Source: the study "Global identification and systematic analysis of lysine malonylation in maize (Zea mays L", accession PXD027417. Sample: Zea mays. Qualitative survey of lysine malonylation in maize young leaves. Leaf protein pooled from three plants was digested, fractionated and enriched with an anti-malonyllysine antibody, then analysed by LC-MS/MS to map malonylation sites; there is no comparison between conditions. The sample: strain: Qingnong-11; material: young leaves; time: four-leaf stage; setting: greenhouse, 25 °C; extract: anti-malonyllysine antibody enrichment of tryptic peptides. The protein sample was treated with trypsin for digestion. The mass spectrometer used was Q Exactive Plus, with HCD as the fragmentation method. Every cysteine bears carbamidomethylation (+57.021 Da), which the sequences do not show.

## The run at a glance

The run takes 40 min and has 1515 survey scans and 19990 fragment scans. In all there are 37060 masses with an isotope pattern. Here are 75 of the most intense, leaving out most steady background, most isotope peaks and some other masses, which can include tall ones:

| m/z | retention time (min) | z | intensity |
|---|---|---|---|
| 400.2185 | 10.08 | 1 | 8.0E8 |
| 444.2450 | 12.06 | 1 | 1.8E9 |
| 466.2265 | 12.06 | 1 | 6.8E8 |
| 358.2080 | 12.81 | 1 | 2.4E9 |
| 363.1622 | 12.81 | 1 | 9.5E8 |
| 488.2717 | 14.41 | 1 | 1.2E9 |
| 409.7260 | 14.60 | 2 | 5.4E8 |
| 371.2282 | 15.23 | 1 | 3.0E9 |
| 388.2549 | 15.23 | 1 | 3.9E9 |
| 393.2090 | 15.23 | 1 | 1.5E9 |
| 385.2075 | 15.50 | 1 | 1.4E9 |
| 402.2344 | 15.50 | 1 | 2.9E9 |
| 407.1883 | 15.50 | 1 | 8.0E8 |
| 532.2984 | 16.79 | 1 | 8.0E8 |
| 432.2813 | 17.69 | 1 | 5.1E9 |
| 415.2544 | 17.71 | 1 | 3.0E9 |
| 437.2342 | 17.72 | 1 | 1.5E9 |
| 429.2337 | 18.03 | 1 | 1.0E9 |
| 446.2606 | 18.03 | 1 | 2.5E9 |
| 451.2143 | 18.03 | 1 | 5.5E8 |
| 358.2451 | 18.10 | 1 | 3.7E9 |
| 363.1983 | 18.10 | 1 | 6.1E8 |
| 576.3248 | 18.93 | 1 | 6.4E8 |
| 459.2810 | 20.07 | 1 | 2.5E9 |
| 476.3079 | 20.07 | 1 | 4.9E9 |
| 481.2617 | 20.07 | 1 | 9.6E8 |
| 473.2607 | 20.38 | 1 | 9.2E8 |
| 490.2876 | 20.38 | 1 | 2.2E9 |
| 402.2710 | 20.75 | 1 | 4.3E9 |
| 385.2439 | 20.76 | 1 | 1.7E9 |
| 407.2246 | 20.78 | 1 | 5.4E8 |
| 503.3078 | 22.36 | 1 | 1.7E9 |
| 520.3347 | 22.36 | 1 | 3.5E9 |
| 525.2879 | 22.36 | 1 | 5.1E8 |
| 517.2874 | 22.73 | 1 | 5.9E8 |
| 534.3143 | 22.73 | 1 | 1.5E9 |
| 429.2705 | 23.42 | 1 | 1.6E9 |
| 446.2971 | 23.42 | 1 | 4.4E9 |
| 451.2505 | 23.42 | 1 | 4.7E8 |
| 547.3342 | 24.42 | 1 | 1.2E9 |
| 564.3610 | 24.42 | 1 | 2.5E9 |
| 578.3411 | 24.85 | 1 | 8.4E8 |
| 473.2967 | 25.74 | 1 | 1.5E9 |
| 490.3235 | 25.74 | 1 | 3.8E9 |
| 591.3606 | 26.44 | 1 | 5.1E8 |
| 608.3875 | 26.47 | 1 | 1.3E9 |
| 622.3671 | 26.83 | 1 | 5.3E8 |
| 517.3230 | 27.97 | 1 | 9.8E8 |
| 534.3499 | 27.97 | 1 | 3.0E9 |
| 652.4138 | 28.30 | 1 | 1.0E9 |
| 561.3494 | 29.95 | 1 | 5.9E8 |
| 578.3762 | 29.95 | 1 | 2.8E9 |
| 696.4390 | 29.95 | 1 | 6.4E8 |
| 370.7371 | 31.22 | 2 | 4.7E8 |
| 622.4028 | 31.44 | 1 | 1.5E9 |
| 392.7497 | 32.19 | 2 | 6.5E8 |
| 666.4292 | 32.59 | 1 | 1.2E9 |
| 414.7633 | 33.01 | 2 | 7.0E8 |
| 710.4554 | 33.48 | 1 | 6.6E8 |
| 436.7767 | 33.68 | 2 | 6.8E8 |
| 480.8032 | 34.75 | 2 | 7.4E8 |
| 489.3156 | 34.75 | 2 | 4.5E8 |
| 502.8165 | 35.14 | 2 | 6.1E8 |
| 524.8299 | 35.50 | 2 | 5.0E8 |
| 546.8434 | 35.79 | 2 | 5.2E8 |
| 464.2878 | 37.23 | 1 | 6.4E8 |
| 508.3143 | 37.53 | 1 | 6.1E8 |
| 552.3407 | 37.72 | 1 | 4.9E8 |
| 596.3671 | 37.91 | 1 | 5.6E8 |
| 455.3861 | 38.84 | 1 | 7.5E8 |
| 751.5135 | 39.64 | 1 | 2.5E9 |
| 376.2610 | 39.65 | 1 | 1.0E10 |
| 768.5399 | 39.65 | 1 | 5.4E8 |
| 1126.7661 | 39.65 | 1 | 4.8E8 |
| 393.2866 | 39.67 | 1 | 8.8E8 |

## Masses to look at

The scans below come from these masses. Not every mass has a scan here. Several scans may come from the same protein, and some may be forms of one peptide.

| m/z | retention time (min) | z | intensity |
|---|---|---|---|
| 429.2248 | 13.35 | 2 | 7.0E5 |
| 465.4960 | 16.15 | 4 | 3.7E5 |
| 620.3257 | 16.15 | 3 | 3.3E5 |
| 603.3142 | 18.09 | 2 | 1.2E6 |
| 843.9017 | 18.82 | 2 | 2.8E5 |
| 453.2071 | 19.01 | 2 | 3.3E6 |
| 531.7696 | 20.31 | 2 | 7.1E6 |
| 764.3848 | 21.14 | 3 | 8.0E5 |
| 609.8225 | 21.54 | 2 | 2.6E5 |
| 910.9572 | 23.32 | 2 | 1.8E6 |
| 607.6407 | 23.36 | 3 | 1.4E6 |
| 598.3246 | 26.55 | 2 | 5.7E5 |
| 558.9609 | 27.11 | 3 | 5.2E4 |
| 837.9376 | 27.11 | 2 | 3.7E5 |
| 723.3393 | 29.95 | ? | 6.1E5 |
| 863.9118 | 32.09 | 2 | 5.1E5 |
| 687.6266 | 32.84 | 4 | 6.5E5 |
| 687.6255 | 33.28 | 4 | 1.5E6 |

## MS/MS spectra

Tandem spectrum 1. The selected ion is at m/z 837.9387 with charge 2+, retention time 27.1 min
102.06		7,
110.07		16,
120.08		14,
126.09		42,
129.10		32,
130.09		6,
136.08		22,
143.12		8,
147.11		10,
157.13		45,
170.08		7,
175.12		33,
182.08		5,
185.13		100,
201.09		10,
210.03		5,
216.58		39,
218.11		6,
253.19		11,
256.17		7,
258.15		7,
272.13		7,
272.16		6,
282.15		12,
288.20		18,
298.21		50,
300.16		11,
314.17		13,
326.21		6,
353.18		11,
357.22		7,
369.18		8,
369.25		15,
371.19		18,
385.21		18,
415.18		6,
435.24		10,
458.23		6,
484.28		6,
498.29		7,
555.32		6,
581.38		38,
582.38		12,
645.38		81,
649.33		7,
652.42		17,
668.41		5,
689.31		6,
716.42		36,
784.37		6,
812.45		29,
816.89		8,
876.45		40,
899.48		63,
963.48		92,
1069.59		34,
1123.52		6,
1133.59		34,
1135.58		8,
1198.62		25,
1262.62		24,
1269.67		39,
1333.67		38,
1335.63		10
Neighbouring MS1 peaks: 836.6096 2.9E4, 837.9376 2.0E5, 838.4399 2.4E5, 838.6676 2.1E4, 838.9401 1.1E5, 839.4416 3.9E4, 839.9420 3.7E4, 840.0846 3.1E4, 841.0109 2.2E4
Plausible peptides:
  ALIAEK[+86.0004]SCAPLM[+15.9949]LR	0.99
Peak assignments:
175.12 y_1
288.20 y_2
435.24 y_3
645.38 y_5
716.42 y_6
876.45 y_7
963.48 y_8
185.13 b_2
298.21 b_3
369.25 b_4
498.29 b_5
581.38 y_5-CH4SO
652.42 y_6-CH4SO
812.45 y_7-CH4SO
899.48 y_8-CH4SO
157.13 a_2
201.09 internal-AE
314.17 internal-IAE
415.18 internal-AEK[+86.0004]
102.06 immonium E
582.38 y_5-CH4SO 13C

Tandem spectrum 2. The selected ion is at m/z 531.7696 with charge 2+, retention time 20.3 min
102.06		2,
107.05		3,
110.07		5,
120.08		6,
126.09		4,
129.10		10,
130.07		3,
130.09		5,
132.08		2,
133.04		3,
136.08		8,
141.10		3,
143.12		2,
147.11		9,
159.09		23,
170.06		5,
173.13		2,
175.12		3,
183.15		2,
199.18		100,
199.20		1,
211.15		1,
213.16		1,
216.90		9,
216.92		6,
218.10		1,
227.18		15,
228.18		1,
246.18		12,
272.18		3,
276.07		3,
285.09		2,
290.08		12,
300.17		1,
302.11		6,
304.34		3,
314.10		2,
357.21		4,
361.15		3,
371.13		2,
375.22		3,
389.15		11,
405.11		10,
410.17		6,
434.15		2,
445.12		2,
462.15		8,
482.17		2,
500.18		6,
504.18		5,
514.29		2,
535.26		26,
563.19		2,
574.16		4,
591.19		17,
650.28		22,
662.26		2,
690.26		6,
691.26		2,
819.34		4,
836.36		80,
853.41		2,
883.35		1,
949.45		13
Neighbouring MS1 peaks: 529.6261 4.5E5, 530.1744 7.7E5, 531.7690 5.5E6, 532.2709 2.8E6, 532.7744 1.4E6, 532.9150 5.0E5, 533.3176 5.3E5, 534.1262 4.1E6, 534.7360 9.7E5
Plausible peptides:
  IIWDCEVK	0.99
Peak assignments:
147.11 y_1
246.18 y_2
375.22 y_3
535.26 y_4
650.28 y_5
836.36 y_6
949.45 y_7
227.18 b_2
129.10 y_1-H2O
130.09 y_1-NH3
228.18 y_2-H2O
357.21 y_3-H2O
819.34 y_6-NH3
410.17 y_6-NH3++
199.18 a_2
272.18 internal-IW-CO
276.07 internal-DC
290.08 internal-CE
300.17 internal-IW
302.11 internal-WD
371.13 internal-CEV-H2O
389.15 internal-CEV
405.11 internal-DCE
462.15 internal-WDC
504.18 internal-DCEV
591.19 internal-WDCE
102.06 immonium E
133.04 immonium C(cam)
159.09 immonium W

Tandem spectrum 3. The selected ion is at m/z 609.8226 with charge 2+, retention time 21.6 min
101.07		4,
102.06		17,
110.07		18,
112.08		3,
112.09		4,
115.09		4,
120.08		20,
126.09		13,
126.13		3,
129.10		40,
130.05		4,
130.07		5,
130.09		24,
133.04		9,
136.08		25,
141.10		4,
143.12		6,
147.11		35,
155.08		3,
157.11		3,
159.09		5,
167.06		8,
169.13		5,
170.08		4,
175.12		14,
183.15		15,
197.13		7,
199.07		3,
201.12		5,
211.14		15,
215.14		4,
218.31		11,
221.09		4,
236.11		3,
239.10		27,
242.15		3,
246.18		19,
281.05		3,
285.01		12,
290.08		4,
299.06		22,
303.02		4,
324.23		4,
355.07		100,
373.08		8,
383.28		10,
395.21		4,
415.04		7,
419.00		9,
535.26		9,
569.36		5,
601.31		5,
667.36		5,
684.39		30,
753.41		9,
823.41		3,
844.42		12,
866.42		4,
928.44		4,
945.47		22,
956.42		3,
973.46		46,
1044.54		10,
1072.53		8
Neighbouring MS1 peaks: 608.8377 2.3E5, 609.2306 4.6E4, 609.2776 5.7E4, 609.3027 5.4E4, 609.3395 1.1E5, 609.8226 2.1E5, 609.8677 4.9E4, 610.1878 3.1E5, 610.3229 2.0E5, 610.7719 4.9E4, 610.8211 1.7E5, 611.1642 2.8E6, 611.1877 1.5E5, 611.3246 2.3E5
Against scan 2, the neutral mass is about 156.11 Da heavier. The peaks in common include scan 2's y_1, y_2 and y_4. Shifted by that mass: scan 2's b_2 to 383.28 (b_3 here).
Plausible peptides:
  RIIWDCEVK	0.99
Peak assignments:
147.11 y_1
246.18 y_2
535.26 y_4
383.28 b_3
569.36 b_4
684.39 b_5
844.42 b_6
973.46 b_7
1072.53 b_8
129.10 y_1-H2O
130.09 y_1-NH3
667.36 b_5-NH3
945.47 a_7
1044.54 a_8
601.31 precursor-NH3++
102.06 immonium E
112.09 immonium R-NH3
133.04 immonium C(cam)
159.09 immonium W

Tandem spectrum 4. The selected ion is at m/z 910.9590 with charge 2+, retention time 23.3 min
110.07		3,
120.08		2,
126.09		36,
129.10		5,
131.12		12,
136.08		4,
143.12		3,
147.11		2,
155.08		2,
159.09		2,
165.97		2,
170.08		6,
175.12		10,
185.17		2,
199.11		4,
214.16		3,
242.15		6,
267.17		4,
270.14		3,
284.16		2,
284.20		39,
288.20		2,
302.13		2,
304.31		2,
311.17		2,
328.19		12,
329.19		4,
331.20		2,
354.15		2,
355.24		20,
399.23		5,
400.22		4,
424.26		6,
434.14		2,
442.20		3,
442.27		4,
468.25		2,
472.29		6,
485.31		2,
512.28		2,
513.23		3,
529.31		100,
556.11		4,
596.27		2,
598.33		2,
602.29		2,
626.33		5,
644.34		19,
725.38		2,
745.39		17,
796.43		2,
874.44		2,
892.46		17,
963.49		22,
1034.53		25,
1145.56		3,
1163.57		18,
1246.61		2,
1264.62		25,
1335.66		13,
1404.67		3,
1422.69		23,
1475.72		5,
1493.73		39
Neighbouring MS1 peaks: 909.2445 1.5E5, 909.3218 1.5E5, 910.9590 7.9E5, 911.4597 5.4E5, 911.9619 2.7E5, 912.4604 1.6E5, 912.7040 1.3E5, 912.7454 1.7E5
Plausible peptides:
  LK[+86.0004]ASATEAAFTN[+0.9840]GPSLR	0.40
  none of these	0.60
Peak assignments:
175.12 y_1
288.20 y_2
472.29 y_4
529.31 y_5
644.34 y_6
745.39 y_7
892.46 y_8
963.49 y_9
1034.53 y_10
1163.57 y_11
1264.62 y_12
1335.66 y_13
1422.69 y_14
1493.73 y_15
328.19 b_2
399.23 b_3
626.33 y_6-H2O
874.44 y_8-H2O
1145.56 y_11-H2O
1246.61 y_12-H2O
1475.72 y_15-H2O
468.25 b_4-H2O
155.08 internal-GP
302.13 internal-ATE
120.08 immonium F
329.19 b_2 13C

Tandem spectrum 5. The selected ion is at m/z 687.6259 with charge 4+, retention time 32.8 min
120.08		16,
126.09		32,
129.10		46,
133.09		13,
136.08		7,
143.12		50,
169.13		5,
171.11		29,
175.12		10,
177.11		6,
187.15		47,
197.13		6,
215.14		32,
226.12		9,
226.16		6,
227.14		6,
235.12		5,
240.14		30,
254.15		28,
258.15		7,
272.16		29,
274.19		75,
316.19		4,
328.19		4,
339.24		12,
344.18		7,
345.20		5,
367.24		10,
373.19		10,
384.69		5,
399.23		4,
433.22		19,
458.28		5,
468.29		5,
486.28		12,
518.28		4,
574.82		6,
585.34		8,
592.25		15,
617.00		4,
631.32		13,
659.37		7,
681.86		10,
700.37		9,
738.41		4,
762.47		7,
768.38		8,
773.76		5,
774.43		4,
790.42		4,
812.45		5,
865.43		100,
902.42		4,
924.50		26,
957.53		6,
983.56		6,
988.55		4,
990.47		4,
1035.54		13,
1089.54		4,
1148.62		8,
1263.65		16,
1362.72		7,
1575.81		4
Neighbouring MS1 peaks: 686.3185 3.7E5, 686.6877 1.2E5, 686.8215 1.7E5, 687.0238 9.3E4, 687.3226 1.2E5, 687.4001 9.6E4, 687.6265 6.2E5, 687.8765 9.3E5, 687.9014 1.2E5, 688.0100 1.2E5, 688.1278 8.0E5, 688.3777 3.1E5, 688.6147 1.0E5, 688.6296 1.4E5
Plausible peptides:
  GLTLTLEKPGAFLVDLK[+86.0004]PHNQDVR	0.25
  GLTLTLEK[+86.0004]PGAFLVDLKPHNQDVR	0.15
  none of these	0.60
These differ only in where the modification sits.
Peak assignments under the best match:
175.12 y_1
274.19 y_2
631.32 y_5
768.38 y_6
384.69 y_6++
865.43 y_7
433.22 y_7++
171.11 b_2
272.16 b_3
254.15 b_3-H2O
367.24 b_4-H2O
468.29 b_5-H2O
143.12 a_2
187.15 internal-LT-CO
197.13 internal-LT-H2O
215.14 internal-LT
226.12 internal-PGA
226.16 internal-KP
235.12 internal-PH
240.14 internal-EK-H2O
258.15 internal-EK
316.19 internal-TLT
328.19 internal-LK[+86.0004]
344.18 internal-TLE
373.19 internal-PGAF
486.28 internal-PGAFL
585.34 internal-PGAFLV
592.25 internal-PHNQD
120.08 immonium F

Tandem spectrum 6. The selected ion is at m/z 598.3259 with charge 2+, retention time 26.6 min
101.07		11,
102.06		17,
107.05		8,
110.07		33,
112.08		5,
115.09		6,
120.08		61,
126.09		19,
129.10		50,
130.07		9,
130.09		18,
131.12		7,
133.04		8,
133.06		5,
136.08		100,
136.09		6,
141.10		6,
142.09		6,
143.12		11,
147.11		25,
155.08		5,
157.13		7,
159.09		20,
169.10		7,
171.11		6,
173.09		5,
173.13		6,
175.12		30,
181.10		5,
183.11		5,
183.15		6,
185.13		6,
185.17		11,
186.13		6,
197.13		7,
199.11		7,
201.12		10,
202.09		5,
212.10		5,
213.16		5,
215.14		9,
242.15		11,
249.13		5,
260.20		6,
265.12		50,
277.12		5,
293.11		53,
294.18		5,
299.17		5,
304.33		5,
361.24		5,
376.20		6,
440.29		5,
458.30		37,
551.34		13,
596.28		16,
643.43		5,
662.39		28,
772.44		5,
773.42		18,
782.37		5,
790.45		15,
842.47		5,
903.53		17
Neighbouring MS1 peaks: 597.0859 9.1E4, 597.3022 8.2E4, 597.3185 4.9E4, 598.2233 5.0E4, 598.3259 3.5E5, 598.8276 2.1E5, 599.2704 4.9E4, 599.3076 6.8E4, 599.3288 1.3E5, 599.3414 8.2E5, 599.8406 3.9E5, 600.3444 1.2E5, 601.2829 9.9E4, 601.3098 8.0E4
Plausible peptides:
  YEIQGFPTIK	0.50
  YEIQGFPTLK	0.50
The I/L forms fit the peaks equally well.
Peak assignments under the best match:
147.11 y_1
260.20 y_2
361.24 y_3
458.30 y_4
662.39 y_6
790.45 y_7
903.53 y_8
293.11 b_2
129.10 y_1-H2O
130.09 y_1-NH3
440.29 y_4-H2O
294.18 y_5-H2O++
772.44 y_7-H2O
773.42 y_7-NH3
265.12 a_2
171.11 internal-PT-CO
181.10 internal-PT-H2O
197.13 internal-TI-H2O
199.11 internal-PT
215.14 internal-TI
242.15 internal-IQ
299.17 internal-IQG
101.07 immonium Q
102.06 immonium E
120.08 immonium F
136.08 immonium Y

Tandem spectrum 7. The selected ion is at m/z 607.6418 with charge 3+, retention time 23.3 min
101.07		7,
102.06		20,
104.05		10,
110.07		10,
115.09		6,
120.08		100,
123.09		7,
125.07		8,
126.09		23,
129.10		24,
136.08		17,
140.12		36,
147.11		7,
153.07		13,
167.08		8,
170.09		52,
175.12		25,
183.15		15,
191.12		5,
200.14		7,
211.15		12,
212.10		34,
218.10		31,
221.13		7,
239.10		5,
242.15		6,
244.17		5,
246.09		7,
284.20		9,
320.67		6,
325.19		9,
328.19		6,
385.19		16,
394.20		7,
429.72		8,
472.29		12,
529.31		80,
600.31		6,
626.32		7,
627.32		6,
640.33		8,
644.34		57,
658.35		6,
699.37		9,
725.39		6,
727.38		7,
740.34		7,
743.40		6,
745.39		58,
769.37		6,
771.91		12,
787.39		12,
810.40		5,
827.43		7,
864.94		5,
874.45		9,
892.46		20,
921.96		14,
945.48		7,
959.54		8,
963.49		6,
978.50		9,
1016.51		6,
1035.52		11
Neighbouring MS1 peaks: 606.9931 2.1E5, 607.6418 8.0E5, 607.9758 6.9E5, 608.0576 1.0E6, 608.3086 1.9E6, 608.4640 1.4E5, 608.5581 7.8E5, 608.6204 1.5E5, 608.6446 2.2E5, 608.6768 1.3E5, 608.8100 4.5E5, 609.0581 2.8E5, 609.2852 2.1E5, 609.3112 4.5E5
Plausible peptides:
  LK[+86.0004]ASATEAAFTN[+0.9840]GPSLR	0.40
  none of these	0.60
Peak assignments:
175.12 y_1
472.29 y_4
529.31 y_5
644.34 y_6
745.39 y_7
892.46 y_8
963.49 y_9
328.19 b_2
658.35 b_6
787.39 b_7
394.20 b_7++
429.72 b_8++
626.32 y_6-H2O
627.32 y_6-NH3
727.38 y_7-H2O
874.45 y_8-H2O
945.48 y_9-H2O
640.33 b_6-H2O
320.67 b_6-H2O++
385.19 b_7-H2O++
102.06 immonium E
120.08 immonium F

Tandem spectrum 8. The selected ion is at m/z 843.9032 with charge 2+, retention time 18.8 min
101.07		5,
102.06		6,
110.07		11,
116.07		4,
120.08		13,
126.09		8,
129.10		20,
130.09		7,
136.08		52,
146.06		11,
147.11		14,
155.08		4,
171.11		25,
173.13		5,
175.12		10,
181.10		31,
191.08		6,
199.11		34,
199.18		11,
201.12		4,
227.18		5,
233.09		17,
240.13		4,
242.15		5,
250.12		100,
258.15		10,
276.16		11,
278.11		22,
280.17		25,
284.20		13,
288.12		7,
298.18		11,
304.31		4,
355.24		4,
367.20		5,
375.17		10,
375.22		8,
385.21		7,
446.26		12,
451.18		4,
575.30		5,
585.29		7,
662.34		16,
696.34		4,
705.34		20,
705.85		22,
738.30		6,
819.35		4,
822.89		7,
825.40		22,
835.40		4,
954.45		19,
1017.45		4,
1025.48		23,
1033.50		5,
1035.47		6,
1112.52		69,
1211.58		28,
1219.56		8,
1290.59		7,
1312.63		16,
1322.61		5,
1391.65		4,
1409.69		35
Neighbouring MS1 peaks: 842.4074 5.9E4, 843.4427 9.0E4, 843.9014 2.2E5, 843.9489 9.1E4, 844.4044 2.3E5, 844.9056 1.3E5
Plausible peptides:
  NYPTVSAEYSEAVEK	0.99
Peak assignments:
147.11 y_1
276.16 y_2
375.22 y_3
446.26 y_4
825.40 y_7
954.45 y_8
1211.58 y_11
1312.63 y_12
1409.69 y_13
705.34 y_13++
278.11 b_2
375.17 b_3
129.10 y_1-H2O
130.09 y_1-NH3
258.15 y_2-H2O
696.34 y_13-H2O++
250.12 a_2
835.40 precursor-NH3++
171.11 internal-AV
173.13 internal-TV-CO
181.10 internal-PT-H2O
199.11 internal-PT
201.12 internal-TV
280.17 internal-PTV-H2O
288.12 internal-SAE
298.18 internal-PTV
385.21 internal-PTVS
451.18 internal-SAEY
585.29 internal-PTVSAE
102.06 immonium E
136.08 immonium Y
705.85 y_13++ 13C

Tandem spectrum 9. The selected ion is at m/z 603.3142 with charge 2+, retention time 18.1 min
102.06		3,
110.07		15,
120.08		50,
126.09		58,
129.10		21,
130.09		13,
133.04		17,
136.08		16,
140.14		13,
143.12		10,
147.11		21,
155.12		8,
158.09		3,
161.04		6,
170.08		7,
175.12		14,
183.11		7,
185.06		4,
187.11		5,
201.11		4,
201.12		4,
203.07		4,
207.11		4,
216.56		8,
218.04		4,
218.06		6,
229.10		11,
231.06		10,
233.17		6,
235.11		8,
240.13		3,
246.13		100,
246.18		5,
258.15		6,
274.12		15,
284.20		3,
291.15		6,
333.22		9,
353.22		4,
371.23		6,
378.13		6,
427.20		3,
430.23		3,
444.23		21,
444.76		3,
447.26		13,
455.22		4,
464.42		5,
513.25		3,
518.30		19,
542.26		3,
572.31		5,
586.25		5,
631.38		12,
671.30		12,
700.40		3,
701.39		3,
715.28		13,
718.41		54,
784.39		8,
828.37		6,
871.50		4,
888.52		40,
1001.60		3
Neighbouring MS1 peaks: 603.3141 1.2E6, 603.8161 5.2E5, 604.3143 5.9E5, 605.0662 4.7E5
Plausible peptides:
  CLK[+86.0004]SLANSVK	0.99
Peak assignments:
147.11 y_1
246.18 y_2
333.22 y_3
447.26 y_4
518.30 y_5
631.38 y_6
718.41 y_7
274.12 b_2
129.10 y_1-H2O
130.09 y_1-NH3
430.23 y_4-NH3
700.40 y_7-H2O
701.39 y_7-NH3
133.04 a_1
246.13 a_2

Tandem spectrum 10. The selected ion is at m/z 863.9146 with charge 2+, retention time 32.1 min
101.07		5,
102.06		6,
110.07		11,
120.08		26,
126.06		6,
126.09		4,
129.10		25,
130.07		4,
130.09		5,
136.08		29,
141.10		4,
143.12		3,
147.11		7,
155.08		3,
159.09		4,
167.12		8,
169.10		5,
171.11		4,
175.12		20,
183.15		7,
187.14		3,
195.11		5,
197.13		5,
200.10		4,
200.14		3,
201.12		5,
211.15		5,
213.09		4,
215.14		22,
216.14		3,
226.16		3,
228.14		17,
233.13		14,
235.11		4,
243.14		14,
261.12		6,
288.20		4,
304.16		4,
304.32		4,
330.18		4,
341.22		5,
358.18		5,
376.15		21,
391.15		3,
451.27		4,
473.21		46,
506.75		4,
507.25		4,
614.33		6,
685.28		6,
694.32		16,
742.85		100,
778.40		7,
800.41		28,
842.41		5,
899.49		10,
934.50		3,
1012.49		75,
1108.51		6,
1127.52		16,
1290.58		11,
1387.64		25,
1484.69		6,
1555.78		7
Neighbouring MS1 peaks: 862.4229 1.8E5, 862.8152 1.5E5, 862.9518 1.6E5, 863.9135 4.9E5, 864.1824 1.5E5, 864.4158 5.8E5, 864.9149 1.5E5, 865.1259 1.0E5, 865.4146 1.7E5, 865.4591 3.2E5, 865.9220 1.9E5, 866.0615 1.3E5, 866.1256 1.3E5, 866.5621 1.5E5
Plausible peptides:
  ELPPYDPDWYYIR	0.99
Peak assignments:
175.12 y_1
288.20 y_2
451.27 y_3
614.33 y_4
800.41 y_5
1012.49 y_7
506.75 y_7++
1127.52 y_8
1290.58 y_9
1387.64 y_10
694.32 y_10++
1484.69 y_11
742.85 y_11++
243.14 b_2
102.06 a_1
215.14 a_2
167.12 internal-PP-CO
183.15 internal-LP-CO
195.11 internal-PP
211.15 internal-LP
213.09 internal-DP
233.13 internal-PY-CO
261.12 internal-PY
358.18 internal-PPY
376.15 internal-PYD
473.21 internal-PPYD
685.28 internal-PPYDPD
136.08 immonium Y
159.09 immonium W
216.14 a_2 13C
507.25 y_7++ 13C

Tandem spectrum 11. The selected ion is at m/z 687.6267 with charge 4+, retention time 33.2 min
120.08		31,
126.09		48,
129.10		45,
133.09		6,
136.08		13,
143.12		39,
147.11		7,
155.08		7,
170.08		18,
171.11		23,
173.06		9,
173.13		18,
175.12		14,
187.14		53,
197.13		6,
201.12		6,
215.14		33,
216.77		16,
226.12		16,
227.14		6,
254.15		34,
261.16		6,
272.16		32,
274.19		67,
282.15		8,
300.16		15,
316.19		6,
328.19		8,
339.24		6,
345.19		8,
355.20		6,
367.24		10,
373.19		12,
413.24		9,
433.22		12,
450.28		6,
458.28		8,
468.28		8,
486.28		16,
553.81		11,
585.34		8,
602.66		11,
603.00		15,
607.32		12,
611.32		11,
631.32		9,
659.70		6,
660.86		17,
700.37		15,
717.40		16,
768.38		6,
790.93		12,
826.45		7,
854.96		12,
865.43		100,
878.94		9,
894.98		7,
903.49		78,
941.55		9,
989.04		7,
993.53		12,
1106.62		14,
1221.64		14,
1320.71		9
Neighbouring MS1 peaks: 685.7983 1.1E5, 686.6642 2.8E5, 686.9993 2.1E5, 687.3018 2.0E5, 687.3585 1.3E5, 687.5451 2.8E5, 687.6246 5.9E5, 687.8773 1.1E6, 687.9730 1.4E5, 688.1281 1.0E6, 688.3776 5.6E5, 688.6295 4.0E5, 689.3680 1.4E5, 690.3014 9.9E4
Plausible peptides:
  GLTLTLEK[+86.0004]PGAFLVDLKPHNQDVR	0.99
Peak assignments:
175.12 y_1
274.19 y_2
631.32 y_5
768.38 y_6
865.43 y_7
433.22 y_7++
993.53 y_8
1106.62 y_9
553.81 y_9++
1221.64 y_10
611.32 y_10++
1320.71 y_11
660.86 y_11++
717.40 y_12++
790.93 y_13++
826.45 y_14++
854.96 y_15++
903.49 y_16++
602.66 y_16+++
171.11 b_2
272.16 b_3
894.98 y_16-NH3++
254.15 b_3-H2O
367.24 b_4-H2O
468.28 b_5-H2O
143.12 a_2
155.08 internal-PG
187.14 internal-LT-CO
197.13 internal-LT-H2O
215.14 internal-LT
226.12 internal-PGA
261.16 internal-FL
316.19 internal-TLT
328.19 internal-LVD
339.24 internal-LKP
373.19 internal-PGAF
486.28 internal-PGAFL
585.34 internal-PGAFLV
120.08 immonium F
603.00 y_16+++ 13C

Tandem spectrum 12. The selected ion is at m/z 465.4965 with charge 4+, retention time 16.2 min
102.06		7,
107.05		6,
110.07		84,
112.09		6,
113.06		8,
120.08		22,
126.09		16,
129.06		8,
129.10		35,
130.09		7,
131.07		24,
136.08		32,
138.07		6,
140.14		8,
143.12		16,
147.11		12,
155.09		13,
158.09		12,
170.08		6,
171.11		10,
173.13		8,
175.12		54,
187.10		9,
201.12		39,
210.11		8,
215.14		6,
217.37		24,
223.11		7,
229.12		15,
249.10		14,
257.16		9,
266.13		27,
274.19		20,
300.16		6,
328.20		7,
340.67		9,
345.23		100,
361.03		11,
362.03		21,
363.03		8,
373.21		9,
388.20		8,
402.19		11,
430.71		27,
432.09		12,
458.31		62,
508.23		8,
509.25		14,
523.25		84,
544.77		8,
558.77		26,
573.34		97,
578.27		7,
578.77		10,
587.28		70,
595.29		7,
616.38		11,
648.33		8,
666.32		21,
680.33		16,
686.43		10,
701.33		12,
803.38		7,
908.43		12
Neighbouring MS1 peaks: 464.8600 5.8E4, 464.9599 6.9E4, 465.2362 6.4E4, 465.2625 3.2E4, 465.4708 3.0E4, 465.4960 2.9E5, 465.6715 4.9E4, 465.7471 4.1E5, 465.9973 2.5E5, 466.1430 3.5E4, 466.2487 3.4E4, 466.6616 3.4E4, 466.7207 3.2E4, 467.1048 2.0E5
Plausible peptides:
  HQSELAHGANAGLDIAVR	0.99
Peak assignments:
175.12 y_1
274.19 y_2
345.23 y_3
458.31 y_4
573.34 y_5
686.43 y_6
266.13 b_2
595.29 b_5
666.32 b_6
803.38 b_7
402.19 b_7++
430.71 b_8++
523.25 b_10++
558.77 b_11++
587.28 b_12++
701.33 b_14++
158.09 y_1-NH3
257.16 y_2-NH3
328.20 y_3-NH3
249.10 b_2-NH3
578.77 b_12-NH3++
143.12 internal-GL-CO
171.11 internal-GL
201.12 internal-LD-CO
229.12 internal-LD
300.16 internal-DIA
102.06 immonium E
110.07 immonium H
112.09 immonium R-NH3

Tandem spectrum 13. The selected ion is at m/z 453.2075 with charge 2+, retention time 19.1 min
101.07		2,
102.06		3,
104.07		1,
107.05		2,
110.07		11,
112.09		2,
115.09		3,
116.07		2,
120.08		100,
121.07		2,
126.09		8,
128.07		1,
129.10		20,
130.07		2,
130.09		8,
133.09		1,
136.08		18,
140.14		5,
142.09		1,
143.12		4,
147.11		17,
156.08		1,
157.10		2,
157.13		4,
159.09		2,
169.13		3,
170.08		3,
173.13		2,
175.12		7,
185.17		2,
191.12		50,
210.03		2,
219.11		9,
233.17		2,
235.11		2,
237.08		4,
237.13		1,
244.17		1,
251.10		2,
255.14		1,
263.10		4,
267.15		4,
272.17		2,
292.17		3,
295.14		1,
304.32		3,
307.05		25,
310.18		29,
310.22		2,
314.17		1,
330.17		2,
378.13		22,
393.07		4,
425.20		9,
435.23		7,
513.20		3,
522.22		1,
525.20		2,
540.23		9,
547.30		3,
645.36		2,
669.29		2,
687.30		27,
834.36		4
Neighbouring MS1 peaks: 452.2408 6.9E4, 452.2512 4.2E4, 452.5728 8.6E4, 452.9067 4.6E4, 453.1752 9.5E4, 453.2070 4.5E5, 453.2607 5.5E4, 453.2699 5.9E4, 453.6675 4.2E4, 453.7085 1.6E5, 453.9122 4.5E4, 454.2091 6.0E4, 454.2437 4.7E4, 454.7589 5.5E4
Plausible peptides:
  AFFDDYK	0.99
Peak assignments:
147.11 y_1
310.18 y_2
425.20 y_3
540.23 y_4
687.30 y_5
834.36 y_6
219.11 b_2
129.10 y_1-H2O
130.09 y_1-NH3
292.17 y_2-H2O
522.22 y_4-H2O
669.29 y_5-H2O
191.12 a_2
235.11 internal-FD-CO
263.10 internal-FD
267.15 internal-FF-CO
295.14 internal-FF
378.13 internal-FDD
525.20 internal-FFDD
120.08 immonium F
136.08 immonium Y

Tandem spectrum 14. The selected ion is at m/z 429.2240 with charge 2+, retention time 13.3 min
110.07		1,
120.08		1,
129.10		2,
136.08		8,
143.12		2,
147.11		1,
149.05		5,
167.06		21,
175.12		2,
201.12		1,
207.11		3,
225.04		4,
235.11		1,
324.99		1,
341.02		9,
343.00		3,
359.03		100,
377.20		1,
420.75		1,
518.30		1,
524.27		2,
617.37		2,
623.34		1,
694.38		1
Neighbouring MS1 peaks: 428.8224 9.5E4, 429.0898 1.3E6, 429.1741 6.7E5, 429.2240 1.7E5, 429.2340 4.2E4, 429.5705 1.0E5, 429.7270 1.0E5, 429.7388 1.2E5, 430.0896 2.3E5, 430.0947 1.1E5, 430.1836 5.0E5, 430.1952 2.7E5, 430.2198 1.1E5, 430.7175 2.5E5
Plausible peptides:
  YAVFTEK	0.90
Peak assignments:
147.11 y_1
377.20 y_3
524.27 y_4
623.34 y_5
694.38 y_6
235.11 b_2
129.10 y_1-H2O
207.11 a_2
120.08 immonium F
136.08 immonium Y

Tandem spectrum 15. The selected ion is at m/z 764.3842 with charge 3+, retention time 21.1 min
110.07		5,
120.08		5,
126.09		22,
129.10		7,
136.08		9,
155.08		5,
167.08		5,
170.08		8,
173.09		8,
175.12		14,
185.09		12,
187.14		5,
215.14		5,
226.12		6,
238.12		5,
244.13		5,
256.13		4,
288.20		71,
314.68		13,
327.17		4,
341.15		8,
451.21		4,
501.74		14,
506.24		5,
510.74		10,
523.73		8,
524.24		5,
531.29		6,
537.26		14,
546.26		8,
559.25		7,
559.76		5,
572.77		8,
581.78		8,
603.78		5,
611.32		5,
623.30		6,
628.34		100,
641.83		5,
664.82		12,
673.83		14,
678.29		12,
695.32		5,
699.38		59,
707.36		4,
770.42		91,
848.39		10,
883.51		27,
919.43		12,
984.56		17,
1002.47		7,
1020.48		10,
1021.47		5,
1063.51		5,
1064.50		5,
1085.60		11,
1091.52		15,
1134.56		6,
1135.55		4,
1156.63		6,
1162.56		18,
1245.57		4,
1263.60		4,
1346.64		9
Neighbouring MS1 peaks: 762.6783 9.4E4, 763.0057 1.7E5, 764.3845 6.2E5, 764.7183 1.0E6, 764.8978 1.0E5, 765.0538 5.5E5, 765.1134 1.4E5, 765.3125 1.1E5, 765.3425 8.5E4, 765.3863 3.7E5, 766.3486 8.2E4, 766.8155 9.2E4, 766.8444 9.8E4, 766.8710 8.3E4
Plausible peptides:
  GRYEGDK[+86.0004]ATAATTLAAPAGDLR	0.99
Peak assignments:
175.12 y_1
288.20 y_2
531.29 y_5
628.34 y_6
314.68 y_6++
699.38 y_7
770.42 y_8
883.51 y_9
984.56 y_10
1085.60 y_11
1156.63 y_12
506.24 b_4
678.29 b_6
603.78 b_11++
1002.47 b_20++
611.32 y_6-NH3
523.73 b_9-H2O++
559.25 b_10-H2O++
155.08 internal-AT-H2O
173.09 internal-AT
187.14 internal-TL-CO
215.14 internal-TL
226.12 internal-PAG
244.13 internal-ATA
341.15 internal-PAGD
136.08 immonium Y
524.24 b_9-H2O++ 13C
559.76 b_10-H2O++ 13C

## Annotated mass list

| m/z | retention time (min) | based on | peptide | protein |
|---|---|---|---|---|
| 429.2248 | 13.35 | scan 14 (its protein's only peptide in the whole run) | YAVFTEK | rpl23-A (rests on one peptide) |
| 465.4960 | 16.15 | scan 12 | HQSELAHGANAGLDIAVR | L-ascorbate peroxidase (A0A317YFV6) |
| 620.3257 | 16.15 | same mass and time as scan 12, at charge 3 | HQSELAHGANAGLDIAVR | L-ascorbate peroxidase (A0A317YFV6) |
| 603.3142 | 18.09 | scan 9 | CLK[+86.0004]SLANSVK | Non-specific lipid-transfer protein (A0A1D6NQP9) |
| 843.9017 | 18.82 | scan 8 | NYPTVSAEYSEAVEK | L-ascorbate peroxidase (A0A317YFV6) |
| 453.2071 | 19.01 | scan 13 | AFFDDYK | L-ascorbate peroxidase (A0A317YFV6) |
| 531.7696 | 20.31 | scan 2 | IIWDCEVK | atpE |
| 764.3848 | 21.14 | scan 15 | GRYEGDK[+86.0004]ATAATTLAAPAGDLR | Outer envelope pore protein 24, chloroplastic (A0A3L6EPD3) |
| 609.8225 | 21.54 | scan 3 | RIIWDCEVK | atpE |
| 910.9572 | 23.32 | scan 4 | LK[+86.0004]ASATEAAFTN[+0.9840]GPSLR (only a guess) | Outer envelope pore protein 24, chloroplastic (A0A3L6EPD3), if the peptide is right |
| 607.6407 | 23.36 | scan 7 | LK[+86.0004]ASATEAAFTN[+0.9840]GPSLR (only a guess) | Outer envelope pore protein 24, chloroplastic (A0A3L6EPD3), if the peptide is right |
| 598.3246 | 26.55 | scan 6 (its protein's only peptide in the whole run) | YEIQGFPTIK (I or L uncertain) | PDI (rests on one peptide) |
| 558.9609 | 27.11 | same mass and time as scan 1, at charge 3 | ALIAEK[+86.0004]SCAPLM[+15.9949]LR | L-ascorbate peroxidase (A0A317YFV6) |
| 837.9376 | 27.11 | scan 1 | ALIAEK[+86.0004]SCAPLM[+15.9949]LR | L-ascorbate peroxidase (A0A317YFV6) |
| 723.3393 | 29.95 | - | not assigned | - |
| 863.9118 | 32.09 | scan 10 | ELPPYDPDWYYIR | 40S ribosomal protein S19 (A0A9K3Y6L6) |
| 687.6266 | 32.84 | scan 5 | GLTLTLEKPGAFLVDLK[+86.0004]PHNQDVR (only a guess) | Outer envelope pore protein 24, chloroplastic (A0A3L6EPD3), if the peptide is right |
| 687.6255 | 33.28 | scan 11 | GLTLTLEK[+86.0004]PGAFLVDLKPHNQDVR | Outer envelope pore protein 24, chloroplastic (A0A3L6EPD3) |

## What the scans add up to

- Scans 1, 8, 12 and 13: 4 peptides of L-ascorbate peroxidase (APX1_7, A0A317YFV6). These scans cover residues 4-18, 25-38, 62-79 and 265-271 of its 285 residues.
- Scans 2 and 3: 2 peptides of ATP synthase epsilon chain, chloroplastic (atpE, P00835). These scans cover residues 12-20 of its 137 residues.
- Scans 11 and 15: 2 peptides of Outer envelope pore protein 24, chloroplastic (OEP24_0, A0A3L6EPD3). These scans cover residues 7-28 and 46-69 of its 226 residues. Scans 4, 5 and 7 may belong here too.